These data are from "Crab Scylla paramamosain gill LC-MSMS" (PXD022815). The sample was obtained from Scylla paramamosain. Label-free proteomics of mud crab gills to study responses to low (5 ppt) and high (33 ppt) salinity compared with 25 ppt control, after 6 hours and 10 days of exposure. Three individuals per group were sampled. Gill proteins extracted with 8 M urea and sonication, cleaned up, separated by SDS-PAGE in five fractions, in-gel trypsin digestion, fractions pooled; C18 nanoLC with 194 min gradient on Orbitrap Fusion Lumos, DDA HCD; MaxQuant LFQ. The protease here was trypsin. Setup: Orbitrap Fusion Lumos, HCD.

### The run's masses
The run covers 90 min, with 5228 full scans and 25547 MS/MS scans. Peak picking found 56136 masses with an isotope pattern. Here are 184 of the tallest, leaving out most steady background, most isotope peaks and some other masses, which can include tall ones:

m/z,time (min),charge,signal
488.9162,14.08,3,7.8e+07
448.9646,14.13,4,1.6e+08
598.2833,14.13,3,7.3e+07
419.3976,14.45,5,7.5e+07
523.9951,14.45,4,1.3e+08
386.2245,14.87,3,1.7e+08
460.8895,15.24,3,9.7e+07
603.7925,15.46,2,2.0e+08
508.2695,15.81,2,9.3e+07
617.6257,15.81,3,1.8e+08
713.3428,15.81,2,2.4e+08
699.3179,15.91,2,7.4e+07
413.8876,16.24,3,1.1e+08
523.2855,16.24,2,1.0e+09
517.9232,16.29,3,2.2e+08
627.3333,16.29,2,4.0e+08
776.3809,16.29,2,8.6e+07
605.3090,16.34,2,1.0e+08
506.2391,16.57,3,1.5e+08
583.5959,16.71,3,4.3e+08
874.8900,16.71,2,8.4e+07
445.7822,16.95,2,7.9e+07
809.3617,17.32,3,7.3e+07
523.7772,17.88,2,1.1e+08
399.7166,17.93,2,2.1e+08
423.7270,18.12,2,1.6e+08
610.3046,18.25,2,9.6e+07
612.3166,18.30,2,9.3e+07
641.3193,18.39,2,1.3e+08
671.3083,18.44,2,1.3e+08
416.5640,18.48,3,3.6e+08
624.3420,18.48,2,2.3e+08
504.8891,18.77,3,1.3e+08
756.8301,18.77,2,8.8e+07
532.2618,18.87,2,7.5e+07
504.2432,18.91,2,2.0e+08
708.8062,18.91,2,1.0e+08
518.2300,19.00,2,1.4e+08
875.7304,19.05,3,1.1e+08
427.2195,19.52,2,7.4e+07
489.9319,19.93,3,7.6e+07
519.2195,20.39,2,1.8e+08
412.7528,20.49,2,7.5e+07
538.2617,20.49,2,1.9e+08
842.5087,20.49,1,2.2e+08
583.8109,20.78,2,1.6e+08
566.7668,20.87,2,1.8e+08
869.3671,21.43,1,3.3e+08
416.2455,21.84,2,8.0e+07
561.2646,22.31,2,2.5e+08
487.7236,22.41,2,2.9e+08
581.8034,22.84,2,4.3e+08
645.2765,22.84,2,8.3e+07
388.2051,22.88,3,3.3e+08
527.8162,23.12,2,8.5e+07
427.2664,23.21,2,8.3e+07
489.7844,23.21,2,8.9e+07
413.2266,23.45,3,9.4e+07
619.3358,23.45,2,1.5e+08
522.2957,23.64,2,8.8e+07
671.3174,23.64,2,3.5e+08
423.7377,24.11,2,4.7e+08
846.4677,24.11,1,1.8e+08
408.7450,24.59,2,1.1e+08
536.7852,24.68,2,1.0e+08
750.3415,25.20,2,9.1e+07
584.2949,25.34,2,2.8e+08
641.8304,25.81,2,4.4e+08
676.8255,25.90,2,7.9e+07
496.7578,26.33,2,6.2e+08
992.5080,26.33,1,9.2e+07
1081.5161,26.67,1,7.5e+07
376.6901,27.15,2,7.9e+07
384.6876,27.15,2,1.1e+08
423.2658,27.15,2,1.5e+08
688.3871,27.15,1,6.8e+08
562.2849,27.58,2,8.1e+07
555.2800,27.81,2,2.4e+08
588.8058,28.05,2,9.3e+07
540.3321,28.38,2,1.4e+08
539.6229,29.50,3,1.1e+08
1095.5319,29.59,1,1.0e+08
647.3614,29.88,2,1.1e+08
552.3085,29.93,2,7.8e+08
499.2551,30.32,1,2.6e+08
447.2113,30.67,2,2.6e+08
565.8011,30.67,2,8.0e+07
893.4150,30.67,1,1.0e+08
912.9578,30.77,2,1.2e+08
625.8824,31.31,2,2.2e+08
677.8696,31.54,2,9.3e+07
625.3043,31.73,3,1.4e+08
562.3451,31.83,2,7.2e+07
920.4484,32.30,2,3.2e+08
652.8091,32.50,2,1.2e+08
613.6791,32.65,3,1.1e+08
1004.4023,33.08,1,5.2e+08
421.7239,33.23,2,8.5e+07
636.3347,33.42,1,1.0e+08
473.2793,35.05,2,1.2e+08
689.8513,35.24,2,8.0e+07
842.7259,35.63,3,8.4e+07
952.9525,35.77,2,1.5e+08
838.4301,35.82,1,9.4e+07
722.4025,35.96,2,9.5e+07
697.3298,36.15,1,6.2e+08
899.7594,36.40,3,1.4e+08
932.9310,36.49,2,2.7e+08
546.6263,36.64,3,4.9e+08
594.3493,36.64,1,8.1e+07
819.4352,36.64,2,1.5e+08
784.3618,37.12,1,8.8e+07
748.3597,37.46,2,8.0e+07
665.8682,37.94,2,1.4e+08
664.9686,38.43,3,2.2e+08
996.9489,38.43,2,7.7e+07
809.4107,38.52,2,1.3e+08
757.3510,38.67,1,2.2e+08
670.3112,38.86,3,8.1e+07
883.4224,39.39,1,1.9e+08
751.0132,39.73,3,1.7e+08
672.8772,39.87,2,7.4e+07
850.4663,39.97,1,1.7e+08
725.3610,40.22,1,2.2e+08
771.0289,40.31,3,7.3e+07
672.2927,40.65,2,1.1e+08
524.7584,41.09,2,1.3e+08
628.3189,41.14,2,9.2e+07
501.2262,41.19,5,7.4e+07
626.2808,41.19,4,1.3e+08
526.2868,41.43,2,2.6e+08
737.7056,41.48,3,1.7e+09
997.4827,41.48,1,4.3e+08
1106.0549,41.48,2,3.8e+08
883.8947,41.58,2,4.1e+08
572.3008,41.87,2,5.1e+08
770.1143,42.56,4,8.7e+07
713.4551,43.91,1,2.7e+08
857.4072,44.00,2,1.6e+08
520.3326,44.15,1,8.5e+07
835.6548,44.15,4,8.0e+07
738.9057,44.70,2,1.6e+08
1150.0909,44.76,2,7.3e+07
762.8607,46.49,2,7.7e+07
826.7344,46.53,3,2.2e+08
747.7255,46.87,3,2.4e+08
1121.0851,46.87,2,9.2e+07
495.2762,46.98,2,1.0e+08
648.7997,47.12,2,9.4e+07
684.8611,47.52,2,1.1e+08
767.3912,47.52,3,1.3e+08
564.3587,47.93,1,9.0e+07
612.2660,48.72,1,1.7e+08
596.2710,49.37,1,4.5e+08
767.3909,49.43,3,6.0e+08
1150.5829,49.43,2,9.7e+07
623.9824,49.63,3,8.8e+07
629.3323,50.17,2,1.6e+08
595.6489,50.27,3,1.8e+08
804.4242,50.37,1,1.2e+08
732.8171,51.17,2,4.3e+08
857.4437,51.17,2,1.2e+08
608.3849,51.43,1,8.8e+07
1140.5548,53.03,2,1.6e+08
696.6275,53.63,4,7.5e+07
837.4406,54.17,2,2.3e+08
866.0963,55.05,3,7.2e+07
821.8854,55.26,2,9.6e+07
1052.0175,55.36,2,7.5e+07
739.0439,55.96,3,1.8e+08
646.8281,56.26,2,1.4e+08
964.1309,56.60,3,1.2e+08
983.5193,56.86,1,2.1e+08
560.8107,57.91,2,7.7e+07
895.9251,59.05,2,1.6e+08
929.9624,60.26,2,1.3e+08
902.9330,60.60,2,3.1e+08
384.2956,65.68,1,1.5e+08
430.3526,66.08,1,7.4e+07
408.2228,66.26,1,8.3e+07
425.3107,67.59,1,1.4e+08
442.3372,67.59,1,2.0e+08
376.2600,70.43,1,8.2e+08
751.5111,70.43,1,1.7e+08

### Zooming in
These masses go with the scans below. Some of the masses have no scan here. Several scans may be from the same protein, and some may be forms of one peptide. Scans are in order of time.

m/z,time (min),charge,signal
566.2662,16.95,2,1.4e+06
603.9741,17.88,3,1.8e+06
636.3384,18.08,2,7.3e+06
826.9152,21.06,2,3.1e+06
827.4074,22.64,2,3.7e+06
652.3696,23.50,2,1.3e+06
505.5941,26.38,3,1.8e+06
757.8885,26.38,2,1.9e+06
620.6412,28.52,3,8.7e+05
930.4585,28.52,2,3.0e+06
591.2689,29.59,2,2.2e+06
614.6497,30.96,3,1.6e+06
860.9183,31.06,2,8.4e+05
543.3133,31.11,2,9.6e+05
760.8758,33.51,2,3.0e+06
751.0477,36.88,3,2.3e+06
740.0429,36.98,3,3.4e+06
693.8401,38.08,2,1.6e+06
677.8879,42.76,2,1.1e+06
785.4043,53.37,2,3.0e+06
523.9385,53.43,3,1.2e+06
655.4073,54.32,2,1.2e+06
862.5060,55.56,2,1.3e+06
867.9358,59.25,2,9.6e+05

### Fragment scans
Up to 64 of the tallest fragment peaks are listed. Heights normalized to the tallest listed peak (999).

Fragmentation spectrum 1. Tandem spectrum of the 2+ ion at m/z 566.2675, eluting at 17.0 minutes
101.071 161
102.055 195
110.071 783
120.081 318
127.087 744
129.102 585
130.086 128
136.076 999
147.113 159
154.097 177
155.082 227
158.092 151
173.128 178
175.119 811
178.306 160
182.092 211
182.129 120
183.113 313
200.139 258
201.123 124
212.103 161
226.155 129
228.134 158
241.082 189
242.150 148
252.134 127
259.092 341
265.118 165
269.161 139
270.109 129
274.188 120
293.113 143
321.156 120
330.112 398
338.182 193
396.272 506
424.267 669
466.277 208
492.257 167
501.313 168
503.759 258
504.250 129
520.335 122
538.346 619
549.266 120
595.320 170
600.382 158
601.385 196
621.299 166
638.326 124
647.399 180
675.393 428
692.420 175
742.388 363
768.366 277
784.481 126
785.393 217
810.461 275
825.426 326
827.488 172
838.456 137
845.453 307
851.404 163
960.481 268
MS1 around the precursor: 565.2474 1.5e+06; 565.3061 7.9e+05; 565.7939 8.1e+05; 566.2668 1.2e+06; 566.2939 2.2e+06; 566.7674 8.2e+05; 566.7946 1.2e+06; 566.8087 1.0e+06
Ions assigned: [(136.08, "imm(Y)"), (175.12, "y1"), (330.11, "b3-NH3"), (120.08, "imm(F)"), (768.37, "y5-NH3"), (785.39, "y5"), (182.09, "b2-H2O"), (102.06, "imm(E)"), (338.18, "y2"), (492.26, "y3-NH3"), (621.30, "y4-NH3"), (101.07, "a1"), (158.09, "y1-NH3"), (638.33, "y4"), (321.16, "y2-NH3")]
Best match: QAM[Oxidation]FEK[Carbamyl]YR
Certainty: favoured, 65%
Lower-ranked matches: something unlisted [outside chance, 35%]
Protein: Microtubule-actin cross-linking factor 1 (O3P69_011965, A0AAW0SK90), if the peptide is right

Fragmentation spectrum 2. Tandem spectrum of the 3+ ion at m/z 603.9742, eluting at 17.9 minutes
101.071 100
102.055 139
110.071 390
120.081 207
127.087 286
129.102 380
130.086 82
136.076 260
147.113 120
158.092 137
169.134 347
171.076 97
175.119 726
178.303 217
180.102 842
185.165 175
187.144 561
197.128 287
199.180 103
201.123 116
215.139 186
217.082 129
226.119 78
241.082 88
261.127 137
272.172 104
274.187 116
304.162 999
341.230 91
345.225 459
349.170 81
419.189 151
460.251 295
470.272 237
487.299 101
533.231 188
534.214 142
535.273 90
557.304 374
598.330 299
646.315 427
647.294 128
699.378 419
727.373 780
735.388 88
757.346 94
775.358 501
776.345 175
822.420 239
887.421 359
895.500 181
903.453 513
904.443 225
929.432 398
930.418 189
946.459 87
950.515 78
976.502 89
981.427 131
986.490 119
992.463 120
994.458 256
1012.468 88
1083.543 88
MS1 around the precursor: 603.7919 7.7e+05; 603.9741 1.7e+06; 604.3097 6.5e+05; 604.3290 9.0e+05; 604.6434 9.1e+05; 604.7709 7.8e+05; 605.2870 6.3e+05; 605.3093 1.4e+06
Ions assigned: [(727.37, "b6"), (175.12, "y1"), (345.23, "y3"), (699.38, "a6"), (557.30, "y5"), (887.42, "y8"), (598.33, "b5"), (460.25, "y4"), (127.09, "b2-NH3²⁺"), (470.27, "b4"), (102.06, "imm(E)"), (158.09, "y1-NH3"), (986.49, "y9"), (101.07, "imm(Q)"), (341.23, "b3"), (1083.54, "y10")]
Best match: RLAEQEPVSENPN[Deamidated]GLR
Certainty: secure, 99%
Lower-ranked matches: none
Protein: Microtubule-actin cross-linking factor 1 (O3P69_011965, A0AAW0SK90)

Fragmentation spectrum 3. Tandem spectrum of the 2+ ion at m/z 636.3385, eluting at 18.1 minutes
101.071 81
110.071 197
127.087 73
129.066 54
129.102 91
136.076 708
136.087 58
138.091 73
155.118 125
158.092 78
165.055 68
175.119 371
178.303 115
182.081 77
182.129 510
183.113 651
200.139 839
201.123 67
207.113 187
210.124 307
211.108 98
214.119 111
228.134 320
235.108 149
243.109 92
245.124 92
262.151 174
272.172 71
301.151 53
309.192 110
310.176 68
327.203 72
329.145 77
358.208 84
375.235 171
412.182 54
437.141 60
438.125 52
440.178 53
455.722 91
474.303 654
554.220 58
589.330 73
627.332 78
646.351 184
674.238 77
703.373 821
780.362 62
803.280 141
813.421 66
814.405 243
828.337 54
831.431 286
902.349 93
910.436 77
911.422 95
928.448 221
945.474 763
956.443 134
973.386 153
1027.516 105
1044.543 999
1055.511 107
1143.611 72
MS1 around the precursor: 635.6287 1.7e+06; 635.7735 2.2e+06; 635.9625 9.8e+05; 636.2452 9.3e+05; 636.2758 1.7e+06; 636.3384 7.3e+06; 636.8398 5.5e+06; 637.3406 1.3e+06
Ions assigned: [(1044.54, "y10"), (200.14, "a2"), (703.37, "y7"), (945.47, "y9"), (474.30, "y4"), (183.11, "internal LS-H2O"), (175.12, "y1"), (228.13, "b2"), (210.12, "b2-H2O"), (831.43, "y8"), (814.41, "y8-NH3"), (928.45, "y9-NH3"), (646.35, "y6"), (262.15, "y2"), (375.24, "y3"), (214.12, "internal VN"), (309.19, "b3-H2O"), (1027.52, "y10-NH3"), (211.11, "b2-NH3"), (243.11, "internal NQ"), (245.12, "y2-NH3"), (358.21, "y3-NH3"), (101.07, "a1"), (627.33, "precursor-H2O²⁺"), (158.09, "y1-NH3"), (329.15, "internal GGDV"), (589.33, "y5"), (327.20, "b3"), (1143.61, "y11"), (310.18, "b3-NH3"), (201.12, "internal LS"), (813.42, "y8-H2O"), (780.36, "b8-H2O")]
Best match: QVVNQGGDVLSR
Certainty: secure, 99%
Lower-ranked matches: none
Protein: Microtubule-actin cross-linking factor 1 (O3P69_011965, A0AAW0SK90)

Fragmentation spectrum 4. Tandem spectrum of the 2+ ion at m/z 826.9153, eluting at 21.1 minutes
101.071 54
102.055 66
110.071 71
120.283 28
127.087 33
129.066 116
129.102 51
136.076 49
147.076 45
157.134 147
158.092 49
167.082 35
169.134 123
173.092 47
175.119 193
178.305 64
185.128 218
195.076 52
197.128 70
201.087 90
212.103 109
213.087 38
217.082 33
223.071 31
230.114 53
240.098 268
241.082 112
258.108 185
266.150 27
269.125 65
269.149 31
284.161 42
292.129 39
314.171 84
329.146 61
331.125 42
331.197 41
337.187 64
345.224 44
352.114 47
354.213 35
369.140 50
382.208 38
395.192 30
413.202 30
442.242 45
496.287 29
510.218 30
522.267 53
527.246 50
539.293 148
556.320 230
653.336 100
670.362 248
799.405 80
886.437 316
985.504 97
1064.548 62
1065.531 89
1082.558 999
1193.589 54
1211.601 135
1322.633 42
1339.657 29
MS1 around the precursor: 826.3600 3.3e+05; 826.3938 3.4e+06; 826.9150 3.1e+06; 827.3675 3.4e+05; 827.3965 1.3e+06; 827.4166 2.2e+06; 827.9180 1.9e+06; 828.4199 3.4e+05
Ions assigned: [(1082.56, "y10"), (886.44, "y8"), (240.10, "internal EQ-H2O"), (670.36, "y6"), (556.32, "y5"), (185.13, "b2"), (175.12, "y1"), (258.11, "internal EQ"), (539.29, "y5-NH3"), (157.13, "a2"), (1211.60, "y11"), (169.13, "internal PV-CO"), (212.10, "internal NP"), (653.34, "y6-NH3"), (985.50, "y9"), (201.09, "internal AE"), (1065.53, "y10-NH3"), (314.17, "b3"), (799.41, "y7"), (197.13, "internal PV"), (102.06, "imm(E)"), (269.13, "internal PNG"), (1064.55, "y10-H2O"), (329.15, "internal AEQ"), (1193.59, "y11-H2O"), (101.07, "imm(Q)"), (230.11, "internal EQ-CO"), (527.25, "internal PVSEN"), (158.09, "y1-NH3"), (173.09, "internal AE-CO"), (442.24, "y4-NH3"), (345.22, "y3"), (331.13, "internal SEN"), (284.16, "internal PVS"), (1322.63, "y12-NH3"), (382.21, "internal PNGL"), (217.08, "internal SE"), (413.20, "internal EPVS"), (1339.66, "y12"), (266.15, "internal PVS-H2O")]
Best match: LAEQEPVSENPNGLR
Certainty: secure, 99%
Lower-ranked matches: none
Protein: Microtubule-actin cross-linking factor 1 (O3P69_011965, A0AAW0SK90)

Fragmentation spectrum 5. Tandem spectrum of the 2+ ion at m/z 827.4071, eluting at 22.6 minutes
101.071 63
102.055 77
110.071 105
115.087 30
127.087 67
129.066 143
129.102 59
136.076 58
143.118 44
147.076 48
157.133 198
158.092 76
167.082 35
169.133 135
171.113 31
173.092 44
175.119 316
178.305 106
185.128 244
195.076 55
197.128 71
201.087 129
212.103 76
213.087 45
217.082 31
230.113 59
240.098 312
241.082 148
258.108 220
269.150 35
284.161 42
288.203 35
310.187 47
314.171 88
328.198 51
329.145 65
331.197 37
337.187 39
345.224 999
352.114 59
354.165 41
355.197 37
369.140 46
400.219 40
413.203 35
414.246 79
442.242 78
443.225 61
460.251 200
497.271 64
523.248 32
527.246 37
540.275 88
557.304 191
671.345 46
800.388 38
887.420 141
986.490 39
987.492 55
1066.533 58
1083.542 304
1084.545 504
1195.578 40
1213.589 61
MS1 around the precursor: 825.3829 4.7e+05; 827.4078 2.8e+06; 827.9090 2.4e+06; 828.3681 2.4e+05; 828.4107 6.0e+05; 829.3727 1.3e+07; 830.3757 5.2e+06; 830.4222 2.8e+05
Against scan 4, the neutral mass is about 0.98 Da heavier. The peaks in common include that scan's b2, b3, y1 and y3. Shifted by that mass: that scan's y5 to 557.30, y6 to 671.35, y7 to 800.39, y8 to 887.42, y9 to 986.49.
Ions assigned: [(345.22, "y3"), (175.12, "y1"), (240.10, "internal EQ-H2O"), (1083.54, "y10"), (185.13, "b2"), (258.11, "internal EQ"), (460.25, "y4"), (157.13, "a2"), (557.30, "y5"), (887.42, "y8"), (169.13, "internal PV-CO"), (201.09, "internal AE"), (314.17, "b3"), (540.28, "y5-NH3"), (442.24, "y4-H2O"), (102.06, "imm(E)"), (212.10, "internal NP"), (158.09, "y1-NH3"), (197.13, "internal PV"), (329.15, "internal AEQ"), (101.07, "imm(Q)"), (443.23, "y4-NH3"), (230.11, "internal EQ-CO"), (328.20, "y3-NH3"), (671.35, "y6"), (213.09, "internal PN[Deamidated]"), (173.09, "internal AE-CO"), (143.12, "internal GL-CO"), (284.16, "internal PVS"), (986.49, "y9"), (800.39, "y7"), (527.25, "internal PVSEN"), (288.20, "y2"), (413.20, "internal EPVS"), (171.11, "internal GL"), (217.08, "internal SE")]
Best match: LAEQEPVSENPN[Deamidated]GLR
Certainty: secure, 99%
Lower-ranked matches: none
Protein: Microtubule-actin cross-linking factor 1 (O3P69_011965, A0AAW0SK90)

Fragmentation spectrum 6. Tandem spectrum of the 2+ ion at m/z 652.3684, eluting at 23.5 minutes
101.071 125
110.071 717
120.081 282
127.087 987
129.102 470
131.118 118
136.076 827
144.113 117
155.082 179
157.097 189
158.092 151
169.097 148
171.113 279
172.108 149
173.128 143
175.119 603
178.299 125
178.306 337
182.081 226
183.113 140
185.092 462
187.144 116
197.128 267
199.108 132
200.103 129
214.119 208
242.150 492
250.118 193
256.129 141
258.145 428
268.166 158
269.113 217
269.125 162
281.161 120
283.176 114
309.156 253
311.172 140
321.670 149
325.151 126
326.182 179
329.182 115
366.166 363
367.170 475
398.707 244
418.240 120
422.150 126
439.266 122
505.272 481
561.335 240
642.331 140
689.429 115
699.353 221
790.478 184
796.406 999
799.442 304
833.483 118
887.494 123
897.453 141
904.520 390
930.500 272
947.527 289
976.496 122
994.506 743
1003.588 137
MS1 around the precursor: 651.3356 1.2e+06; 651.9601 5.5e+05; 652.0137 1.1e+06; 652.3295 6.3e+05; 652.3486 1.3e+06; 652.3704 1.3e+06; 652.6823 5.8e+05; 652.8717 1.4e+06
Ions assigned: none
Best match: not identified

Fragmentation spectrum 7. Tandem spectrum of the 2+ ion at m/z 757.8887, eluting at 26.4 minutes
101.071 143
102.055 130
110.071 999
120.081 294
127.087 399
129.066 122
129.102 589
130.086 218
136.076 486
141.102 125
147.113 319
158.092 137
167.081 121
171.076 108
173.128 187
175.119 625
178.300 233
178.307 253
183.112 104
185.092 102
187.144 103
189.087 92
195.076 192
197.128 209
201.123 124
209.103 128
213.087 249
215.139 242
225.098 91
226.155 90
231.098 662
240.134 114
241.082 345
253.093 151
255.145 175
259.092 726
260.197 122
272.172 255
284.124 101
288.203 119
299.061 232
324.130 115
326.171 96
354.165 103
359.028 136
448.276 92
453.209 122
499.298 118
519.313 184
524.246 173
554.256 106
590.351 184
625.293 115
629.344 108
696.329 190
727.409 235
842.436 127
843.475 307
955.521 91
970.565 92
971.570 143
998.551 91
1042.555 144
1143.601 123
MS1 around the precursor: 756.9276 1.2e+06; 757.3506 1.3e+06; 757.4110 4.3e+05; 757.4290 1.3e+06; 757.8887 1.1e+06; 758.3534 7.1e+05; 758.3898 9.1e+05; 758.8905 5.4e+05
Ions assigned: [(110.07, "imm(H)"), (259.09, "b2"), (231.10, "a2"), (129.10, "y1-H2O"), (241.08, "b2-H2O"), (147.11, "y1"), (727.41, "y7"), (130.09, "y1-NH3"), (590.35, "y6"), (519.31, "y5"), (1042.56, "y10"), (102.06, "a1"), (842.44, "y8"), (1143.60, "y11"), (453.21, "internal SLDH"), (260.20, "y2"), (324.13, "internal DHA"), (354.17, "b3-H2O"), (448.28, "y4"), (955.52, "y9")]
Best match: EELTSLDHAATSLK
Certainty: secure, 99%
Lower-ranked matches: none
Protein: Microtubule-actin cross-linking factor 1 (O3P69_011965, A0AAW0SK90)

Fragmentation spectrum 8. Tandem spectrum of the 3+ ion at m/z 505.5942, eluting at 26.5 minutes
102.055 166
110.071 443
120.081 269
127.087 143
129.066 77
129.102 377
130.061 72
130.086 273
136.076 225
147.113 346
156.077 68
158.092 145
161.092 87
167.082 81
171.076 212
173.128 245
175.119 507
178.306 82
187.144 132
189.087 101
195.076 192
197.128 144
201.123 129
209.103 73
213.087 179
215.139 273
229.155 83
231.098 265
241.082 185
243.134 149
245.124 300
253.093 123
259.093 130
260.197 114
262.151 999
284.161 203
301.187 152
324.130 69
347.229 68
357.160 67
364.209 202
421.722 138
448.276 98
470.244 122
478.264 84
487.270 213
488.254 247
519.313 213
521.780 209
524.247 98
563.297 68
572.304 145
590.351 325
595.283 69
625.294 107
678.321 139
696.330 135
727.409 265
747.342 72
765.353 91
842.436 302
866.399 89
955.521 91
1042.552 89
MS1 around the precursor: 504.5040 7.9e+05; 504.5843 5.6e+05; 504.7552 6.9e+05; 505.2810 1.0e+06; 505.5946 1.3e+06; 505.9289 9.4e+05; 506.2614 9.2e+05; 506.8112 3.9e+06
The same neutral mass as scan 7, in a different charge state and at about the same time. Shared peaks include that scan's y2, y4, y5, y6, y7, y8, y9 and y10.
Ions assigned: [(110.07, "imm(H)"), (129.10, "y1-H2O"), (147.11, "y1"), (590.35, "y6"), (842.44, "y8"), (130.09, "y1-NH3"), (727.41, "y7"), (231.10, "a2"), (519.31, "y5"), (521.78, "y10²⁺"), (364.21, "y7²⁺"), (241.08, "b2-H2O"), (102.06, "a1"), (572.30, "y11²⁺"), (421.72, "y8²⁺"), (259.09, "b2"), (260.20, "y2"), (448.28, "y4"), (955.52, "y9"), (1042.55, "y10"), (478.26, "y9²⁺"), (324.13, "internal DHA"), (563.30, "y11-H2O²⁺"), (347.23, "y3")]
Best match: EELTSLDHAATSLK
Certainty: secure, 99%
Lower-ranked matches: none
Protein: Microtubule-actin cross-linking factor 1 (O3P69_011965, A0AAW0SK90)

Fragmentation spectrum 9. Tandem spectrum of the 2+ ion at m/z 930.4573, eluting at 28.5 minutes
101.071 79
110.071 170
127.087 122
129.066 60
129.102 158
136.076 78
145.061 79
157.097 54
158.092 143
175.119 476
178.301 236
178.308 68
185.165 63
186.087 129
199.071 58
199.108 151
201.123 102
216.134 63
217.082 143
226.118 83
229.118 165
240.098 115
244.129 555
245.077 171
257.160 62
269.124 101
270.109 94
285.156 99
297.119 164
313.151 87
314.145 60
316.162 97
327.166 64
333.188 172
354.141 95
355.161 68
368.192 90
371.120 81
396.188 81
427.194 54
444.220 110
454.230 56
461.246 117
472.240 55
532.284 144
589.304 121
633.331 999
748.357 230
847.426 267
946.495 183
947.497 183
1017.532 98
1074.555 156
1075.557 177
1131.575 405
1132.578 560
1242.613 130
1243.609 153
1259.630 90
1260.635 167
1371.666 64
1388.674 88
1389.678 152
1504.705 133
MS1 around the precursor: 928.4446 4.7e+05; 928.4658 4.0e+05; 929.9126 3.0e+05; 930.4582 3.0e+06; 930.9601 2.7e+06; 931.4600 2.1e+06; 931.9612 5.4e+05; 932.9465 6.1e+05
Ions assigned: [(633.33, "y6"), (1132.58, "y12+i"), (244.13, "b3"), (175.12, "y1"), (1131.58, "y12"), (847.43, "y8"), (748.36, "y7"), (947.50, "y9+i"), (946.50, "y9"), (1075.56, "y11+i"), (333.19, "y3"), (245.08, "internal DE"), (229.12, "internal LD"), (129.10, "internal GV-CO"), (1074.56, "y11"), (1243.61, "y13-NH3+i"), (532.28, "y5"), (217.08, "internal DT"), (158.09, "y1-NH3"), (1242.61, "y13-NH3"), (186.09, "internal QG"), (461.25, "y4"), (444.22, "y4-NH3"), (201.12, "internal LD-CO"), (285.16, "internal GGAV"), (1017.53, "y10"), (316.16, "y3-NH3"), (1259.63, "y13"), (1388.67, "y14"), (226.12, "b3-H2O"), (101.07, "imm(Q)"), (145.06, "b2"), (216.13, "a3"), (314.15, "internal QGGA"), (129.07, "internal GA"), (199.07, "internal DT-H2O"), (454.23, "b5-H2O"), (472.24, "b5"), (157.10, "internal GV")]
Best match: SGVLDEQGGAVVDTAQGTR
Certainty: secure, 99%
Lower-ranked matches: none
Protein: Microtubule-actin cross-linking factor 1 (O3P69_011965, A0AAW0SK90)

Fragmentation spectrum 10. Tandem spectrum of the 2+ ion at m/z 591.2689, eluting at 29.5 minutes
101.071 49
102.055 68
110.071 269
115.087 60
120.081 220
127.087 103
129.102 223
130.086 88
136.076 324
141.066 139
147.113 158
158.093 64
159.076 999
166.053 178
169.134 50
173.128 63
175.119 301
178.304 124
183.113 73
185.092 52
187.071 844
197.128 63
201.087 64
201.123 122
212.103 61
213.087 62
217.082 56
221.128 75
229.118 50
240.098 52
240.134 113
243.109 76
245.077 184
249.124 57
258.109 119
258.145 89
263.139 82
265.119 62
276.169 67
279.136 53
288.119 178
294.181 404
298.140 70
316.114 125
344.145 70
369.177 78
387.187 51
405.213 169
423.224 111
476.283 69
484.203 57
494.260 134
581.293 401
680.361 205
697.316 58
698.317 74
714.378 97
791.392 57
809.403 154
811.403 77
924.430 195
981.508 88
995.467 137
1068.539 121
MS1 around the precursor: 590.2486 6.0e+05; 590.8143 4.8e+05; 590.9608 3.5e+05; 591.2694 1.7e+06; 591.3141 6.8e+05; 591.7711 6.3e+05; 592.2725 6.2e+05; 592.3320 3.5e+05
Ions assigned: [(159.08, "a2"), (187.07, "b2"), (294.18, "y2"), (581.29, "y5"), (129.10, "y1-H2O"), (120.08, "imm(F)"), (680.36, "y6"), (924.43, "y8"), (245.08, "internal DE"), (288.12, "internal SAE"), (405.21, "y3-H2O"), (147.11, "y1"), (809.40, "y7"), (995.47, "y9"), (494.26, "y4"), (316.11, "internal ADE"), (201.12, "internal EV-CO"), (258.11, "b3"), (240.13, "internal VSA-H2O"), (423.22, "y3"), (258.15, "internal VSA"), (130.09, "y1-NH3"), (344.15, "internal DEV"), (102.06, "imm(E)"), (276.17, "y2-H2O"), (201.09, "internal AE"), (791.39, "y7-H2O"), (217.08, "internal DE-CO"), (240.10, "b3-H2O"), (387.19, "internal EVSA"), (229.12, "internal EV")]
Best match: DAADEVSAEFK
Certainty: secure, 99%
Lower-ranked matches: none
Protein: Microtubule-actin cross-linking factor 1 (O3P69_011965, A0AAW0SK90)

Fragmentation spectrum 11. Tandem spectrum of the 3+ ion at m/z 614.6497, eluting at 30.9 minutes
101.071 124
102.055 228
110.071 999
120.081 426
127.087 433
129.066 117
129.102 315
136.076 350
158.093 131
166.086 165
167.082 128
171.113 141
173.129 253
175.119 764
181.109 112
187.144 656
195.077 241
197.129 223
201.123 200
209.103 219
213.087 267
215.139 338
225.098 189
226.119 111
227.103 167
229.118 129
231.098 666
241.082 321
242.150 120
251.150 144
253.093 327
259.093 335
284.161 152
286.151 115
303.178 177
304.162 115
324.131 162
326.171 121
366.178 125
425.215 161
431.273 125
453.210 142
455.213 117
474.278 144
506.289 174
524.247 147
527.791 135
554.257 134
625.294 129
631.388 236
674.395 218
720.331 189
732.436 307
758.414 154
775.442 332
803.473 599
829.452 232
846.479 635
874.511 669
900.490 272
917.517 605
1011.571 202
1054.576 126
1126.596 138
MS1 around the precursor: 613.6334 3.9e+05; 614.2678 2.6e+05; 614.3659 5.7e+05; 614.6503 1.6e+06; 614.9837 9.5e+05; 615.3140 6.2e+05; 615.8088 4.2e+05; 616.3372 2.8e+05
Relative to scan 7, this peptide measures about 327.16 Da heavier. Recurring here: scan 7's b2. Moved by the same mass: scan 7's y1 to 474.28 (y3 here), y4 to 775.44 (y6 here), y5 to 846.48 (y7 here), y6 to 917.52 (y8 here), y7 to 1054.58 (y9 here).
Ions assigned: [(110.07, "imm(H)"), (175.12, "y1"), (231.10, "a2"), (187.14, "internal LT-CO"), (846.48, "y7"), (917.52, "y8"), (215.14, "internal LT"), (259.09, "b2"), (775.44, "y6"), (253.09, "internal DH"), (241.08, "b2-H2O"), (900.49, "y8-NH3"), (173.13, "internal SL-CO"), (829.45, "y7-NH3"), (102.06, "a1"), (197.13, "internal LT-H2O"), (209.10, "internal HA"), (674.40, "y5"), (201.12, "internal SL"), (225.10, "internal DH-CO"), (303.18, "y2"), (324.13, "internal DHA"), (758.41, "y6-NH3"), (474.28, "y3"), (453.21, "internal SLDH"), (527.79, "y9²⁺"), (158.09, "y1-NH3"), (229.12, "internal LD"), (1054.58, "y9"), (366.18, "internal LDH"), (101.07, "imm(Q)"), (455.21, "b4-H2O"), (286.15, "y2-NH3"), (181.11, "internal HA-CO")]
Best match: EELTSLDHAATSLK[Carbamyl]QR
Certainty: favoured, 80%
Lower-ranked matches: something unlisted [outside chance, 20%]
Protein: Microtubule-actin cross-linking factor 1 (O3P69_011965, A0AAW0SK90), if the peptide is right

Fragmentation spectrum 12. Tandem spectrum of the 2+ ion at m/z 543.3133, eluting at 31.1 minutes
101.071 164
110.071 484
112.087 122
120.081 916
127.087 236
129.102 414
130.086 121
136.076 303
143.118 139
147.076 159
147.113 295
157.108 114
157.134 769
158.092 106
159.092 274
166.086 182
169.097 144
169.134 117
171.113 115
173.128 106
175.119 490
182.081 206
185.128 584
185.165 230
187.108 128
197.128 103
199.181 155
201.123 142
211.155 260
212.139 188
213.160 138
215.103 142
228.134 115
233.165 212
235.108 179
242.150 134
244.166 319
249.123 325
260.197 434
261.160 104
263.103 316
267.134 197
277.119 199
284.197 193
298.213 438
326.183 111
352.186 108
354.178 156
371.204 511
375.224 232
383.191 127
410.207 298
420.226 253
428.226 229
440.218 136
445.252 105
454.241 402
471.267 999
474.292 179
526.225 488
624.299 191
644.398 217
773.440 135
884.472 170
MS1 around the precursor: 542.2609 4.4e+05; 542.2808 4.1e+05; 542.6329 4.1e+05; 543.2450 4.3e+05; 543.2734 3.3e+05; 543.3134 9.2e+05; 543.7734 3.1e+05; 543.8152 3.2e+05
Ions assigned: [(157.13, "a2"), (185.13, "b2"), (260.20, "y2"), (129.10, "y1-H2O"), (147.11, "y1"), (375.22, "y3"), (644.40, "y6"), (474.29, "y4"), (884.47, "y8-NH3"), (101.07, "imm(Q)"), (773.44, "y7"), (130.09, "y1-NH3")]
Best match: AIQEGLVDLK
Certainty: secure, 99%
Lower-ranked matches: none
Protein: Microtubule-actin cross-linking factor 1 (O3P69_011965, A0AAW0SK90)

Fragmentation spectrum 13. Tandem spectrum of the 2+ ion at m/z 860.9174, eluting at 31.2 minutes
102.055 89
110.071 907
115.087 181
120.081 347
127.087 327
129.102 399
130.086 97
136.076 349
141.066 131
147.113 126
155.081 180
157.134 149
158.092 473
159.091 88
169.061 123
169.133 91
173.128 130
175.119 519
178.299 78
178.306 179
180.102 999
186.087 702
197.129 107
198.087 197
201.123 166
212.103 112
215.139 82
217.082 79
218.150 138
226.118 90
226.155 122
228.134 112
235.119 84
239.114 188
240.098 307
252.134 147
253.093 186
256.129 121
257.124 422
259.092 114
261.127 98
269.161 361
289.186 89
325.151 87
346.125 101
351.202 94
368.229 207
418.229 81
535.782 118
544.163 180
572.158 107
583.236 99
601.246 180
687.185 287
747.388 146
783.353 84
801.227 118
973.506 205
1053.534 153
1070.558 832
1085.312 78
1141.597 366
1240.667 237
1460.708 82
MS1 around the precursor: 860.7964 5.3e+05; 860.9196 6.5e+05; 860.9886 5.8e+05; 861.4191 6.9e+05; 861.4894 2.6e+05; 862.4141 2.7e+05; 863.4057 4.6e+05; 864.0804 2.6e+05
Ions assigned: [(129.10, "y1-H2O"), (201.12, "y2-NH3"), (747.39, "y7"), (218.15, "y2"), (147.11, "y1"), (197.13, "b2-CH4SO"), (261.13, "b2"), (130.09, "y1-NH3"), (351.20, "b4-CH4SO"), (102.06, "imm(E)"), (289.19, "y3"), (1460.71, "y14"), (418.23, "y4")]
Best match: IM[Oxidation]PGTSEEISLEEAAK
Certainty: probable, 85%
Lower-ranked matches: something unlisted [outside chance, 15%]
Protein: Microtubule-actin cross-linking factor 1 (O3P69_011965, A0AAW0SK90)

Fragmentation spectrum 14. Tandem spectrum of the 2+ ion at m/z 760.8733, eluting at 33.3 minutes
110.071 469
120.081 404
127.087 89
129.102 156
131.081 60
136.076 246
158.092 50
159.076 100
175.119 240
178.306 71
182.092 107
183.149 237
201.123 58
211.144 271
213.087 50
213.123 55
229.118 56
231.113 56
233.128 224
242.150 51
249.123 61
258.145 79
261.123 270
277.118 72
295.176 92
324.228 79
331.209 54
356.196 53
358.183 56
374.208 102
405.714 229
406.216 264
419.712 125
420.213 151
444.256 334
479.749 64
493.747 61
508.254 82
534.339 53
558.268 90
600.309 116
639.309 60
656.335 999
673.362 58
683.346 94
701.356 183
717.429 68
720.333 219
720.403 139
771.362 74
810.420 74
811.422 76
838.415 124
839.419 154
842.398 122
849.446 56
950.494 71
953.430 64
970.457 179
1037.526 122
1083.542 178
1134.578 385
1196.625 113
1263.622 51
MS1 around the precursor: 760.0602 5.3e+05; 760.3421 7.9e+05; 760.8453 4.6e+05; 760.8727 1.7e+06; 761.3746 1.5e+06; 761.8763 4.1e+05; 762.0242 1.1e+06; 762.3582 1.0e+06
Ions assigned: [(656.34, "y6-CH4SO"), (444.26, "y4-CH4SO"), (261.12, "b2"), (136.08, "imm(Y)"), (175.12, "y1"), (233.13, "a2"), (720.33, "y6"), (970.46, "y9-CH4SO"), (1083.54, "y10-CH4SO"), (842.40, "y8-CH4SO"), (1196.63, "y11-CH4SO"), (374.21, "b3"), (508.25, "y4"), (771.36, "y7-CH4SO"), (356.20, "b3-H2O"), (158.09, "y1-NH3")]
Best match: YPLLQADPDSM[Oxidation]VR
Certainty: probable, 90%
Lower-ranked matches: none
Protein: Microtubule-actin cross-linking factor 1 (O3P69_011965, A0AAW0SK90)

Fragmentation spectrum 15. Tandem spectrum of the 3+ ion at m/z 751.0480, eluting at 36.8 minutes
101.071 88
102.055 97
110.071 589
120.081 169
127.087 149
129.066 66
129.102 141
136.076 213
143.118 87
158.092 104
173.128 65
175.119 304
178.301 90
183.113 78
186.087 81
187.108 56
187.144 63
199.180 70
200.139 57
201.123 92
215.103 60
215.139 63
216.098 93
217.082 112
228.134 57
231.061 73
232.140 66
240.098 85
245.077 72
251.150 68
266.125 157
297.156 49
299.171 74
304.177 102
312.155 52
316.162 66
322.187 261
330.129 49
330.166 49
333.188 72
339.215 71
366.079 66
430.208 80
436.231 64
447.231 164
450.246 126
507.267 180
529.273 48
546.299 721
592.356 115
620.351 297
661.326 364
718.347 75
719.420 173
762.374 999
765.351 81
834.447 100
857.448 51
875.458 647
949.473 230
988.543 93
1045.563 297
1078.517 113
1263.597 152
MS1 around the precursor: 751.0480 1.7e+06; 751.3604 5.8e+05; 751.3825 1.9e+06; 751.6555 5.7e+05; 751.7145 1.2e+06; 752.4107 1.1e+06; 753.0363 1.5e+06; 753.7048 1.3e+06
Ions assigned: [(762.37, "y7"), (546.30, "y5"), (875.46, "y8"), (110.07, "imm(H)"), (661.33, "y6"), (175.12, "y1"), (620.35, "b6"), (1045.56, "y10"), (322.19, "b3"), (949.47, "b9"), (507.27, "b5"), (719.42, "b7"), (447.23, "y4"), (266.13, "internal HQ"), (1263.60, "b12"), (450.25, "b4"), (592.36, "a6"), (1078.52, "b10"), (217.08, "internal TD"), (158.09, "y1-NH3"), (304.18, "b3-H2O"), (834.45, "b8"), (102.06, "imm(E)"), (988.54, "y9"), (216.10, "internal NT"), (101.07, "imm(Q)"), (186.09, "internal QG"), (430.21, "y4-NH3"), (299.17, "internal QGL"), (231.06, "internal DD"), (333.19, "y3"), (245.08, "internal DE"), (251.15, "internal LH"), (232.14, "y2"), (316.16, "y3-NH3"), (436.23, "internal LHQG"), (215.14, "internal IT"), (187.14, "internal IT-CO"), (215.10, "internal VD"), (187.11, "internal VD-CO"), (312.16, "internal ITD-H2O"), (857.45, "y8-H2O"), (330.17, "internal ITD"), (330.13, "internal VDD"), (529.27, "y5-NH3")]
Best match: ALHQGLVDDEQGLITDVNTGR
Certainty: secure, 99%
Lower-ranked matches: none
Protein: Microtubule-actin cross-linking factor 1 (O3P69_011965, A0AAW0SK90)

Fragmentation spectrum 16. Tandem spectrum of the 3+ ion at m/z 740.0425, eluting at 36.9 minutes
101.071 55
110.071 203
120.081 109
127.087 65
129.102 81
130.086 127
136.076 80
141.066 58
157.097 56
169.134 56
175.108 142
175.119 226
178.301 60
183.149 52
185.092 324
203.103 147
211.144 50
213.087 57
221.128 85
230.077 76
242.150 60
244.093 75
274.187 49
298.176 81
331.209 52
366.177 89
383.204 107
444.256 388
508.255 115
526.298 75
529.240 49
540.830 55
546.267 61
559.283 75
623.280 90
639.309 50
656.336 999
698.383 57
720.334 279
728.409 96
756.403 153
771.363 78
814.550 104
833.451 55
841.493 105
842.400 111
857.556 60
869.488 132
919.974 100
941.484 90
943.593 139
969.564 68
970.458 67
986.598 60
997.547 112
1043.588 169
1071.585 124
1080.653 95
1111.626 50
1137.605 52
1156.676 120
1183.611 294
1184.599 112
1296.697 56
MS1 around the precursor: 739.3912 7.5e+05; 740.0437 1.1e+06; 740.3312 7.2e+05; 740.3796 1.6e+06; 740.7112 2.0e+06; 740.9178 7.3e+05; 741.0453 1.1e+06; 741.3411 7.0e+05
Against scan 14, the neutral mass is about 697.37 Da heavier. Recurring here: that scan's y1, y4 and y6. Shifted by that mass: scan 14's b3 to 1071.59 (b9 here).
Ions assigned: [(656.34, "y6-CH4SO"), (444.26, "y4-CH4SO"), (185.09, "b2-H2O"), (720.33, "y6"), (175.12, "y1"), (1043.59, "a9"), (756.40, "internal PERYPL"), (203.10, "b2"), (175.11, "a2"), (1071.59, "b9"), (508.26, "y4"), (842.40, "y8-CH4SO"), (383.20, "internal PER"), (623.28, "y5"), (298.18, "b3-H2O"), (136.08, "imm(Y)"), (771.36, "y7-CH4SO"), (559.28, "y5-CH4SO"), (970.46, "y9-CH4SO"), (546.27, "internal PERY"), (698.38, "b6"), (101.07, "imm(Q)"), (274.19, "y2")]
Best match: TTLPERYPLLQADPDSM[Oxidation]VR
Certainty: probable, 90%
Lower-ranked matches: none
Protein: Microtubule-actin cross-linking factor 1 (O3P69_011965, A0AAW0SK90)

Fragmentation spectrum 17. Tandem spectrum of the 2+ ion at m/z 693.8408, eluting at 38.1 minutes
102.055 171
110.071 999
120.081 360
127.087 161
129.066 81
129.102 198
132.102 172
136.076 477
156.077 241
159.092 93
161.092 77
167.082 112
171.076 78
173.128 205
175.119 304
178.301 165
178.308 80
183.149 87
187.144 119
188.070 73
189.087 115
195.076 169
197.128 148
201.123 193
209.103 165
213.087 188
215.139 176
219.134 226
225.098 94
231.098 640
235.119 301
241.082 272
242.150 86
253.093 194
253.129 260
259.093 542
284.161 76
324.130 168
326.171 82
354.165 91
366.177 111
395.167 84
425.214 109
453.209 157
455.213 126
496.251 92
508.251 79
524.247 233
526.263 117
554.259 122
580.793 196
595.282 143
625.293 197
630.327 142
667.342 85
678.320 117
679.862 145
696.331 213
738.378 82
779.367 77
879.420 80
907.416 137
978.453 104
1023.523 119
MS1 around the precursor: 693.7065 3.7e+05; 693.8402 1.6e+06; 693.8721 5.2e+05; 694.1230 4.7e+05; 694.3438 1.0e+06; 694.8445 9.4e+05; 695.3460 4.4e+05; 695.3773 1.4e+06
Relative to scan 8, this peptide measures about 128.09 Da lighter. Shared peaks include scan 8's b2. Shifted by that mass, divided by the ion's charge: that scan's y2 to 132.10 (y1 here), y3 to 219.13 (y2 here), y11²⁺ to 508.25 (y10²⁺ here).
Ions assigned: [(110.07, "imm(H)"), (231.10, "a2"), (259.09, "b2"), (241.08, "b2-H2O"), (219.13, "y2"), (696.33, "y7-H2O"), (201.12, "y2-H2O"), (132.10, "y1"), (102.06, "a1"), (324.13, "internal DHA"), (453.21, "internal SLDH"), (907.42, "b8-H2O"), (455.21, "b4-H2O"), (366.18, "internal LDH"), (978.45, "b9-H2O"), (354.17, "b3-H2O"), (395.17, "internal DHAA"), (508.25, "y10²⁺")]
Best match: EELTSLDHAATSL
Certainty: favoured, 75%
Lower-ranked matches: something unlisted [outside chance, 25%]
Protein: Microtubule-actin cross-linking factor 1 (O3P69_011965, A0AAW0SK90), if the peptide is right

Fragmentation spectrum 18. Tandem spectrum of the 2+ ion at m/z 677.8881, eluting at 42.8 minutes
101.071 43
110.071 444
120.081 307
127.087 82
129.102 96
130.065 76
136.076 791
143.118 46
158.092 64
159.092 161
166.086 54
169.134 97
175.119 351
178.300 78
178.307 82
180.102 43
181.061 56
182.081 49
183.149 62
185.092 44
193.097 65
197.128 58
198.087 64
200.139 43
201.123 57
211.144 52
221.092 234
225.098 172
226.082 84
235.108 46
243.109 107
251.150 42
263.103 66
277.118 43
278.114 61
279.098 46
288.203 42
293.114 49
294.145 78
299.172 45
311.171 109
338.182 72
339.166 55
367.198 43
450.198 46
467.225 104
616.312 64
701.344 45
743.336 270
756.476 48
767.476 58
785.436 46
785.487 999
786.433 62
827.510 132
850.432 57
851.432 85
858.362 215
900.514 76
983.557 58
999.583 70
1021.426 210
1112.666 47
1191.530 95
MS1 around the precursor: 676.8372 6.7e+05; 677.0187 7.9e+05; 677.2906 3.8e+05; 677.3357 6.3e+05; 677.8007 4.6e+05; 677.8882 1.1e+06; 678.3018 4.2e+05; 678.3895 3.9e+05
Ions assigned: [(785.49, "y7"), (175.12, "y1"), (225.10, "b2-H2O"), (243.11, "b2"), (226.08, "b2-NH3"), (900.51, "y8"), (338.18, "b3-H2O"), (999.58, "y9"), (158.09, "y1-NH3"), (767.48, "y7-H2O"), (850.43, "b8-NH3"), (339.17, "b3-NH3"), (1112.67, "y10"), (101.07, "a1"), (288.20, "y2")]
Best match: QNIVDPSISIIR
Certainty: secure, 99%
Lower-ranked matches: none
Protein: Microtubule-actin cross-linking factor 1 (O3P69_011965, A0AAW0SK90)

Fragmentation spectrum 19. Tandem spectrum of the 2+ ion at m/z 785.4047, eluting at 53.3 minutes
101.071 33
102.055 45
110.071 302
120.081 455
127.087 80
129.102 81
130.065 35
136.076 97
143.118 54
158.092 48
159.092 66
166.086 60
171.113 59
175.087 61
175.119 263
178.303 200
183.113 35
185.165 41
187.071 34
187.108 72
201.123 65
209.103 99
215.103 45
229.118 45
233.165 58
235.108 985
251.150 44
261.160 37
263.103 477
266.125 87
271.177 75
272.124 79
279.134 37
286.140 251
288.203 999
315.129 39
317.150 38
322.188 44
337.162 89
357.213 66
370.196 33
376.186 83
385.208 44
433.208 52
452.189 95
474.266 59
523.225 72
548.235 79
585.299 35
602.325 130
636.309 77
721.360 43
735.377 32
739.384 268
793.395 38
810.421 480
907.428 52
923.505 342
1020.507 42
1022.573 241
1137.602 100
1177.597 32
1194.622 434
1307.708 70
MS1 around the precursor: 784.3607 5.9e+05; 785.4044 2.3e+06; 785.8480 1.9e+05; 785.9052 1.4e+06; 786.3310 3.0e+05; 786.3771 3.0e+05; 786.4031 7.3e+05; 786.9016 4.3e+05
Ions assigned: [(288.20, "y2"), (235.11, "a2"), (810.42, "y7"), (263.10, "b2"), (120.08, "imm(F)"), (1194.62, "y11"), (923.51, "y8"), (110.07, "imm(H)"), (739.38, "y6"), (175.12, "y1"), (286.14, "internal LGD"), (1022.57, "y9"), (602.33, "y5"), (1137.60, "y10"), (209.10, "internal AH"), (452.19, "internal HQAD"), (337.16, "internal AHQ"), (266.13, "internal HQ"), (376.19, "b3"), (272.12, "internal GDV"), (548.24, "b5"), (271.18, "y2-NH3"), (187.11, "internal DV-CO"), (1307.71, "y12"), (201.12, "internal DL-CO"), (171.11, "internal LG"), (474.27, "y4"), (233.17, "internal FL-CO"), (143.12, "internal LG-CO"), (433.21, "b4"), (158.09, "y1-NH3"), (229.12, "internal DL"), (215.10, "internal DV"), (322.19, "internal IAH"), (385.21, "internal LGDV"), (315.13, "internal QAD"), (793.40, "y7-NH3"), (261.16, "internal FL"), (585.30, "y5-NH3"), (187.07, "internal AD"), (101.07, "imm(Q)"), (1177.60, "y11-NH3")]
Best match: DFLGDVIAHQADLR
Certainty: secure, 99%
Lower-ranked matches: none
Protein: Microtubule-actin cross-linking factor 1 (O3P69_011965, A0AAW0SK90)

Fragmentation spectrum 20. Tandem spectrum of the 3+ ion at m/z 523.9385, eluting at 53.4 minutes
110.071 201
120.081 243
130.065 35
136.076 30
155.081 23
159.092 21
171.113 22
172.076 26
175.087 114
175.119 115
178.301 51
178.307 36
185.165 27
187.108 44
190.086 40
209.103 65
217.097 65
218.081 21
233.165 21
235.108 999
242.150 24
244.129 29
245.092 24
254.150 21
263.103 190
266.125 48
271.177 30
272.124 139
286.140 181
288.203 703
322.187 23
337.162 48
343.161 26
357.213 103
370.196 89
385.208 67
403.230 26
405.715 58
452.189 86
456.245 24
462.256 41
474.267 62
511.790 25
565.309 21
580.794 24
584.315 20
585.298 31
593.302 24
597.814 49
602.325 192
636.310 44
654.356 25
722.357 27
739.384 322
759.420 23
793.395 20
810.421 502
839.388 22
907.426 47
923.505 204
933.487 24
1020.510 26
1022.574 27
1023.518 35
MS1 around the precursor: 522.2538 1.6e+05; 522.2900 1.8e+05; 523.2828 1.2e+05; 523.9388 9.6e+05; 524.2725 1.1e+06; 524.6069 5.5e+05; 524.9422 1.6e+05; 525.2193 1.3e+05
Same neutral mass as scan 19, at another charge and at about the same time. The peaks in common include scan 19's y1, y2, y4, y5, y6, y7, y8 and y9.
Ions assigned: [(235.11, "a2"), (288.20, "y2"), (810.42, "y7"), (739.38, "y6"), (120.08, "imm(F)"), (923.51, "y8"), (110.07, "imm(H)"), (602.33, "y5"), (263.10, "b2"), (286.14, "internal LGD"), (272.12, "internal GDV"), (175.12, "y1"), (370.20, "y6²⁺"), (452.19, "internal HQAD"), (385.21, "internal LGDV"), (209.10, "internal AH"), (474.27, "y4"), (405.72, "y7²⁺"), (597.81, "y11²⁺"), (337.16, "internal AHQ"), (266.13, "internal HQ"), (462.26, "y8²⁺"), (585.30, "y5-NH3"), (271.18, "y2-NH3"), (1022.57, "y9"), (722.36, "y6-NH3"), (403.23, "y3"), (511.79, "y9²⁺"), (654.36, "y12²⁺"), (245.09, "b2-H2O"), (322.19, "internal IAH"), (171.11, "internal LG"), (793.40, "y7-NH3"), (584.32, "y5-H2O")]
Best match: DFLGDVIAHQADLR
Certainty: secure, 99%
Lower-ranked matches: none
Protein: Microtubule-actin cross-linking factor 1 (O3P69_011965, A0AAW0SK90)

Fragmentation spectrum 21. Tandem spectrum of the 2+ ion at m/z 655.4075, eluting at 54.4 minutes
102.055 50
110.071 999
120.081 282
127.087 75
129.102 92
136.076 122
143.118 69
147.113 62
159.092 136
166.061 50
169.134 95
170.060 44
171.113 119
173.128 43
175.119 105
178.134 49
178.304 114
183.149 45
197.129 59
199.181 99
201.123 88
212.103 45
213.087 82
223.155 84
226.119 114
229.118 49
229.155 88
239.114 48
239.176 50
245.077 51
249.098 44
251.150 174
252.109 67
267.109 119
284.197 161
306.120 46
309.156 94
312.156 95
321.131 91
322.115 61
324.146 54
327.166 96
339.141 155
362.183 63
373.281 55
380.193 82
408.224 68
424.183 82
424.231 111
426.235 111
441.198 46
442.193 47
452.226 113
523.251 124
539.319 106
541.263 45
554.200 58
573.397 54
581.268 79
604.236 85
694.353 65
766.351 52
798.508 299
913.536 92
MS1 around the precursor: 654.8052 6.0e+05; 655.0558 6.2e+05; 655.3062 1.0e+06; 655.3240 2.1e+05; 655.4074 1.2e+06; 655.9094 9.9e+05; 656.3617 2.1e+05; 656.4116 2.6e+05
Ions assigned: [(798.51, "y7"), (284.20, "b3"), (171.11, "b2"), (913.54, "y8"), (129.10, "y1-H2O"), (143.12, "a2"), (147.11, "y1"), (373.28, "y3"), (573.40, "y5")]
Best match: LGLIDPQTVLIK
Certainty: probable, 90%
Lower-ranked matches: none
Protein: Microtubule-actin cross-linking factor 1 (O3P69_011965, A0AAW0SK90)

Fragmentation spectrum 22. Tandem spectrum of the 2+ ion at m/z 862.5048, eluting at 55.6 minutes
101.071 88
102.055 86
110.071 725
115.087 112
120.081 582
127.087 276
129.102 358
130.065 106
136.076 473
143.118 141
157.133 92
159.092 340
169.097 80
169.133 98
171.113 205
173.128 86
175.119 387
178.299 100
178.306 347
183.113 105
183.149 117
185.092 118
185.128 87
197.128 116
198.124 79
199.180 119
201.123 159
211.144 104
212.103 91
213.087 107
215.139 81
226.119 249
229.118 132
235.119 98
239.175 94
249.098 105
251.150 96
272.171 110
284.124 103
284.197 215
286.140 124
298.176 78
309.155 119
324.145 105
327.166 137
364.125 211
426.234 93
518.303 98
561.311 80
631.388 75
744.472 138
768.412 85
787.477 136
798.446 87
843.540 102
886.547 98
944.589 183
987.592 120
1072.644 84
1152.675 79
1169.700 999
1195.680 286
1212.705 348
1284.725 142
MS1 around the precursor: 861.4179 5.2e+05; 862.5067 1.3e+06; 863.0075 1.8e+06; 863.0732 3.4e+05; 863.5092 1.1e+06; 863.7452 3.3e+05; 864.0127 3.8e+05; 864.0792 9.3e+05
Ions assigned: none
Best match: no peptide assigned

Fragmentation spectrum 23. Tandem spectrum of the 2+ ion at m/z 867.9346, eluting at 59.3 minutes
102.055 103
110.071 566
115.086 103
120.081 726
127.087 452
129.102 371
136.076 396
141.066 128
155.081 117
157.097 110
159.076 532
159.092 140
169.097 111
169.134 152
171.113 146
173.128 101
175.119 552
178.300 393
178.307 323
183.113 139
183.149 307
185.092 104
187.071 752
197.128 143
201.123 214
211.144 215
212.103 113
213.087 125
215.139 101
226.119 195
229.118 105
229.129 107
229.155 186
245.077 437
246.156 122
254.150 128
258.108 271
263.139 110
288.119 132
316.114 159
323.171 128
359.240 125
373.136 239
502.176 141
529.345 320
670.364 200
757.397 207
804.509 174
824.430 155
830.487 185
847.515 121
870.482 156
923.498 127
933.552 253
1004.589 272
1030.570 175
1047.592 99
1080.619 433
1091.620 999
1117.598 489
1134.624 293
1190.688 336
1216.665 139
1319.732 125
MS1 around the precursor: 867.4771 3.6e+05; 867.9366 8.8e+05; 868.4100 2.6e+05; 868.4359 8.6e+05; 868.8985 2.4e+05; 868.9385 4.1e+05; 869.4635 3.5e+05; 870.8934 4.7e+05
Ions assigned: [(187.07, "b2"), (120.08, "imm(F)"), (175.12, "y1"), (159.08, "a2"), (1117.60, "y10-NH3"), (529.35, "y5"), (1134.62, "y10"), (258.11, "b3"), (373.14, "b4"), (830.49, "y7-NH3"), (1030.57, "y9-NH3"), (316.11, "internal ADE"), (502.18, "b5"), (1216.67, "y11-NH3"), (288.12, "internal SAE"), (359.24, "y3"), (246.16, "y2"), (847.52, "y7"), (229.13, "y2-NH3"), (102.06, "imm(E)"), (1047.59, "y9")]
Best match: DAADEVSAEFK[Carbamyl]GLLAR
Certainty: outside chance, 30%
Lower-ranked matches: something unlisted [favoured, 70%]
Protein: Microtubule-actin cross-linking factor 1 (O3P69_011965, A0AAW0SK90), if the peptide is right

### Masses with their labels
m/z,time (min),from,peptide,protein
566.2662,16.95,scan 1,QAM[Oxidation]FEK[Carbamyl]YR (uncertain),"Microtubule-actin cross-linking factor 1 (A0AAW0SK90), if the peptide is right"
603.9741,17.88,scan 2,RLAEQEPVSENPN[Deamidated]GLR,Microtubule-actin cross-linking factor 1 (A0AAW0SK90)
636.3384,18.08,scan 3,QVVNQGGDVLSR,Microtubule-actin cross-linking factor 1 (A0AAW0SK90)
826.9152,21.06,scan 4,LAEQEPVSENPNGLR,Microtubule-actin cross-linking factor 1 (A0AAW0SK90)
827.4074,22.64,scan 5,LAEQEPVSENPN[Deamidated]GLR,Microtubule-actin cross-linking factor 1 (A0AAW0SK90)
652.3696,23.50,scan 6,unassigned,-
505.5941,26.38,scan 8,EELTSLDHAATSLK,Microtubule-actin cross-linking factor 1 (A0AAW0SK90)
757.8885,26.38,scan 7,EELTSLDHAATSLK,Microtubule-actin cross-linking factor 1 (A0AAW0SK90)
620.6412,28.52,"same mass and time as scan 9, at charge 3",SGVLDEQGGAVVDTAQGTR,Microtubule-actin cross-linking factor 1 (A0AAW0SK90)
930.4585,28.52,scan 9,SGVLDEQGGAVVDTAQGTR,Microtubule-actin cross-linking factor 1 (A0AAW0SK90)
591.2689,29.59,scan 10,DAADEVSAEFK,Microtubule-actin cross-linking factor 1 (A0AAW0SK90)
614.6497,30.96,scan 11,EELTSLDHAATSLK[Carbamyl]QR (uncertain),"Microtubule-actin cross-linking factor 1 (A0AAW0SK90), if the peptide is right"
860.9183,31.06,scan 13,IM[Oxidation]PGTSEEISLEEAAK,Microtubule-actin cross-linking factor 1 (A0AAW0SK90)
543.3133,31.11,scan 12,AIQEGLVDLK,Microtubule-actin cross-linking factor 1 (A0AAW0SK90)
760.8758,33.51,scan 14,YPLLQADPDSM[Oxidation]VR,Microtubule-actin cross-linking factor 1 (A0AAW0SK90)
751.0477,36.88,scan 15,ALHQGLVDDEQGLITDVNTGR,Microtubule-actin cross-linking factor 1 (A0AAW0SK90)
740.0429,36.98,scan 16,TTLPERYPLLQADPDSM[Oxidation]VR,Microtubule-actin cross-linking factor 1 (A0AAW0SK90)
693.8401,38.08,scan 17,EELTSLDHAATSL (uncertain),"Microtubule-actin cross-linking factor 1 (A0AAW0SK90), if the peptide is right"
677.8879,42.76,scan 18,QNIVDPSISIIR,Microtubule-actin cross-linking factor 1 (A0AAW0SK90)
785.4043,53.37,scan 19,DFLGDVIAHQADLR,Microtubule-actin cross-linking factor 1 (A0AAW0SK90)
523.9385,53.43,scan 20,DFLGDVIAHQADLR,Microtubule-actin cross-linking factor 1 (A0AAW0SK90)
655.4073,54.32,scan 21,LGLIDPQTVLIK,Microtubule-actin cross-linking factor 1 (A0AAW0SK90)
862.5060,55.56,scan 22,unassigned,-
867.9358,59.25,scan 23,DAADEVSAEFK[Carbamyl]GLLAR (only a guess),"Microtubule-actin cross-linking factor 1 (A0AAW0SK90), if the peptide is right"

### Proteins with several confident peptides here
- Scans 2, 3, 4, 5, 7, 8, 9, 10, 12, 13, 14, 15, 16, 18, 19, 20 and 21: 14 peptides of Microtubule-actin cross-linking factor 1 (O3P69_011965, A0AAW0SK90). These scans cover residues 3766-3786, 3895-3906, 3933-3948, 4117-4126, 4192-4203, 4318-4336, 4381-4396, 4425-4450, 4517-4530 and 4555-4584 of its 4751 residues. Scans 1, 11, 17 and 23 may belong here too.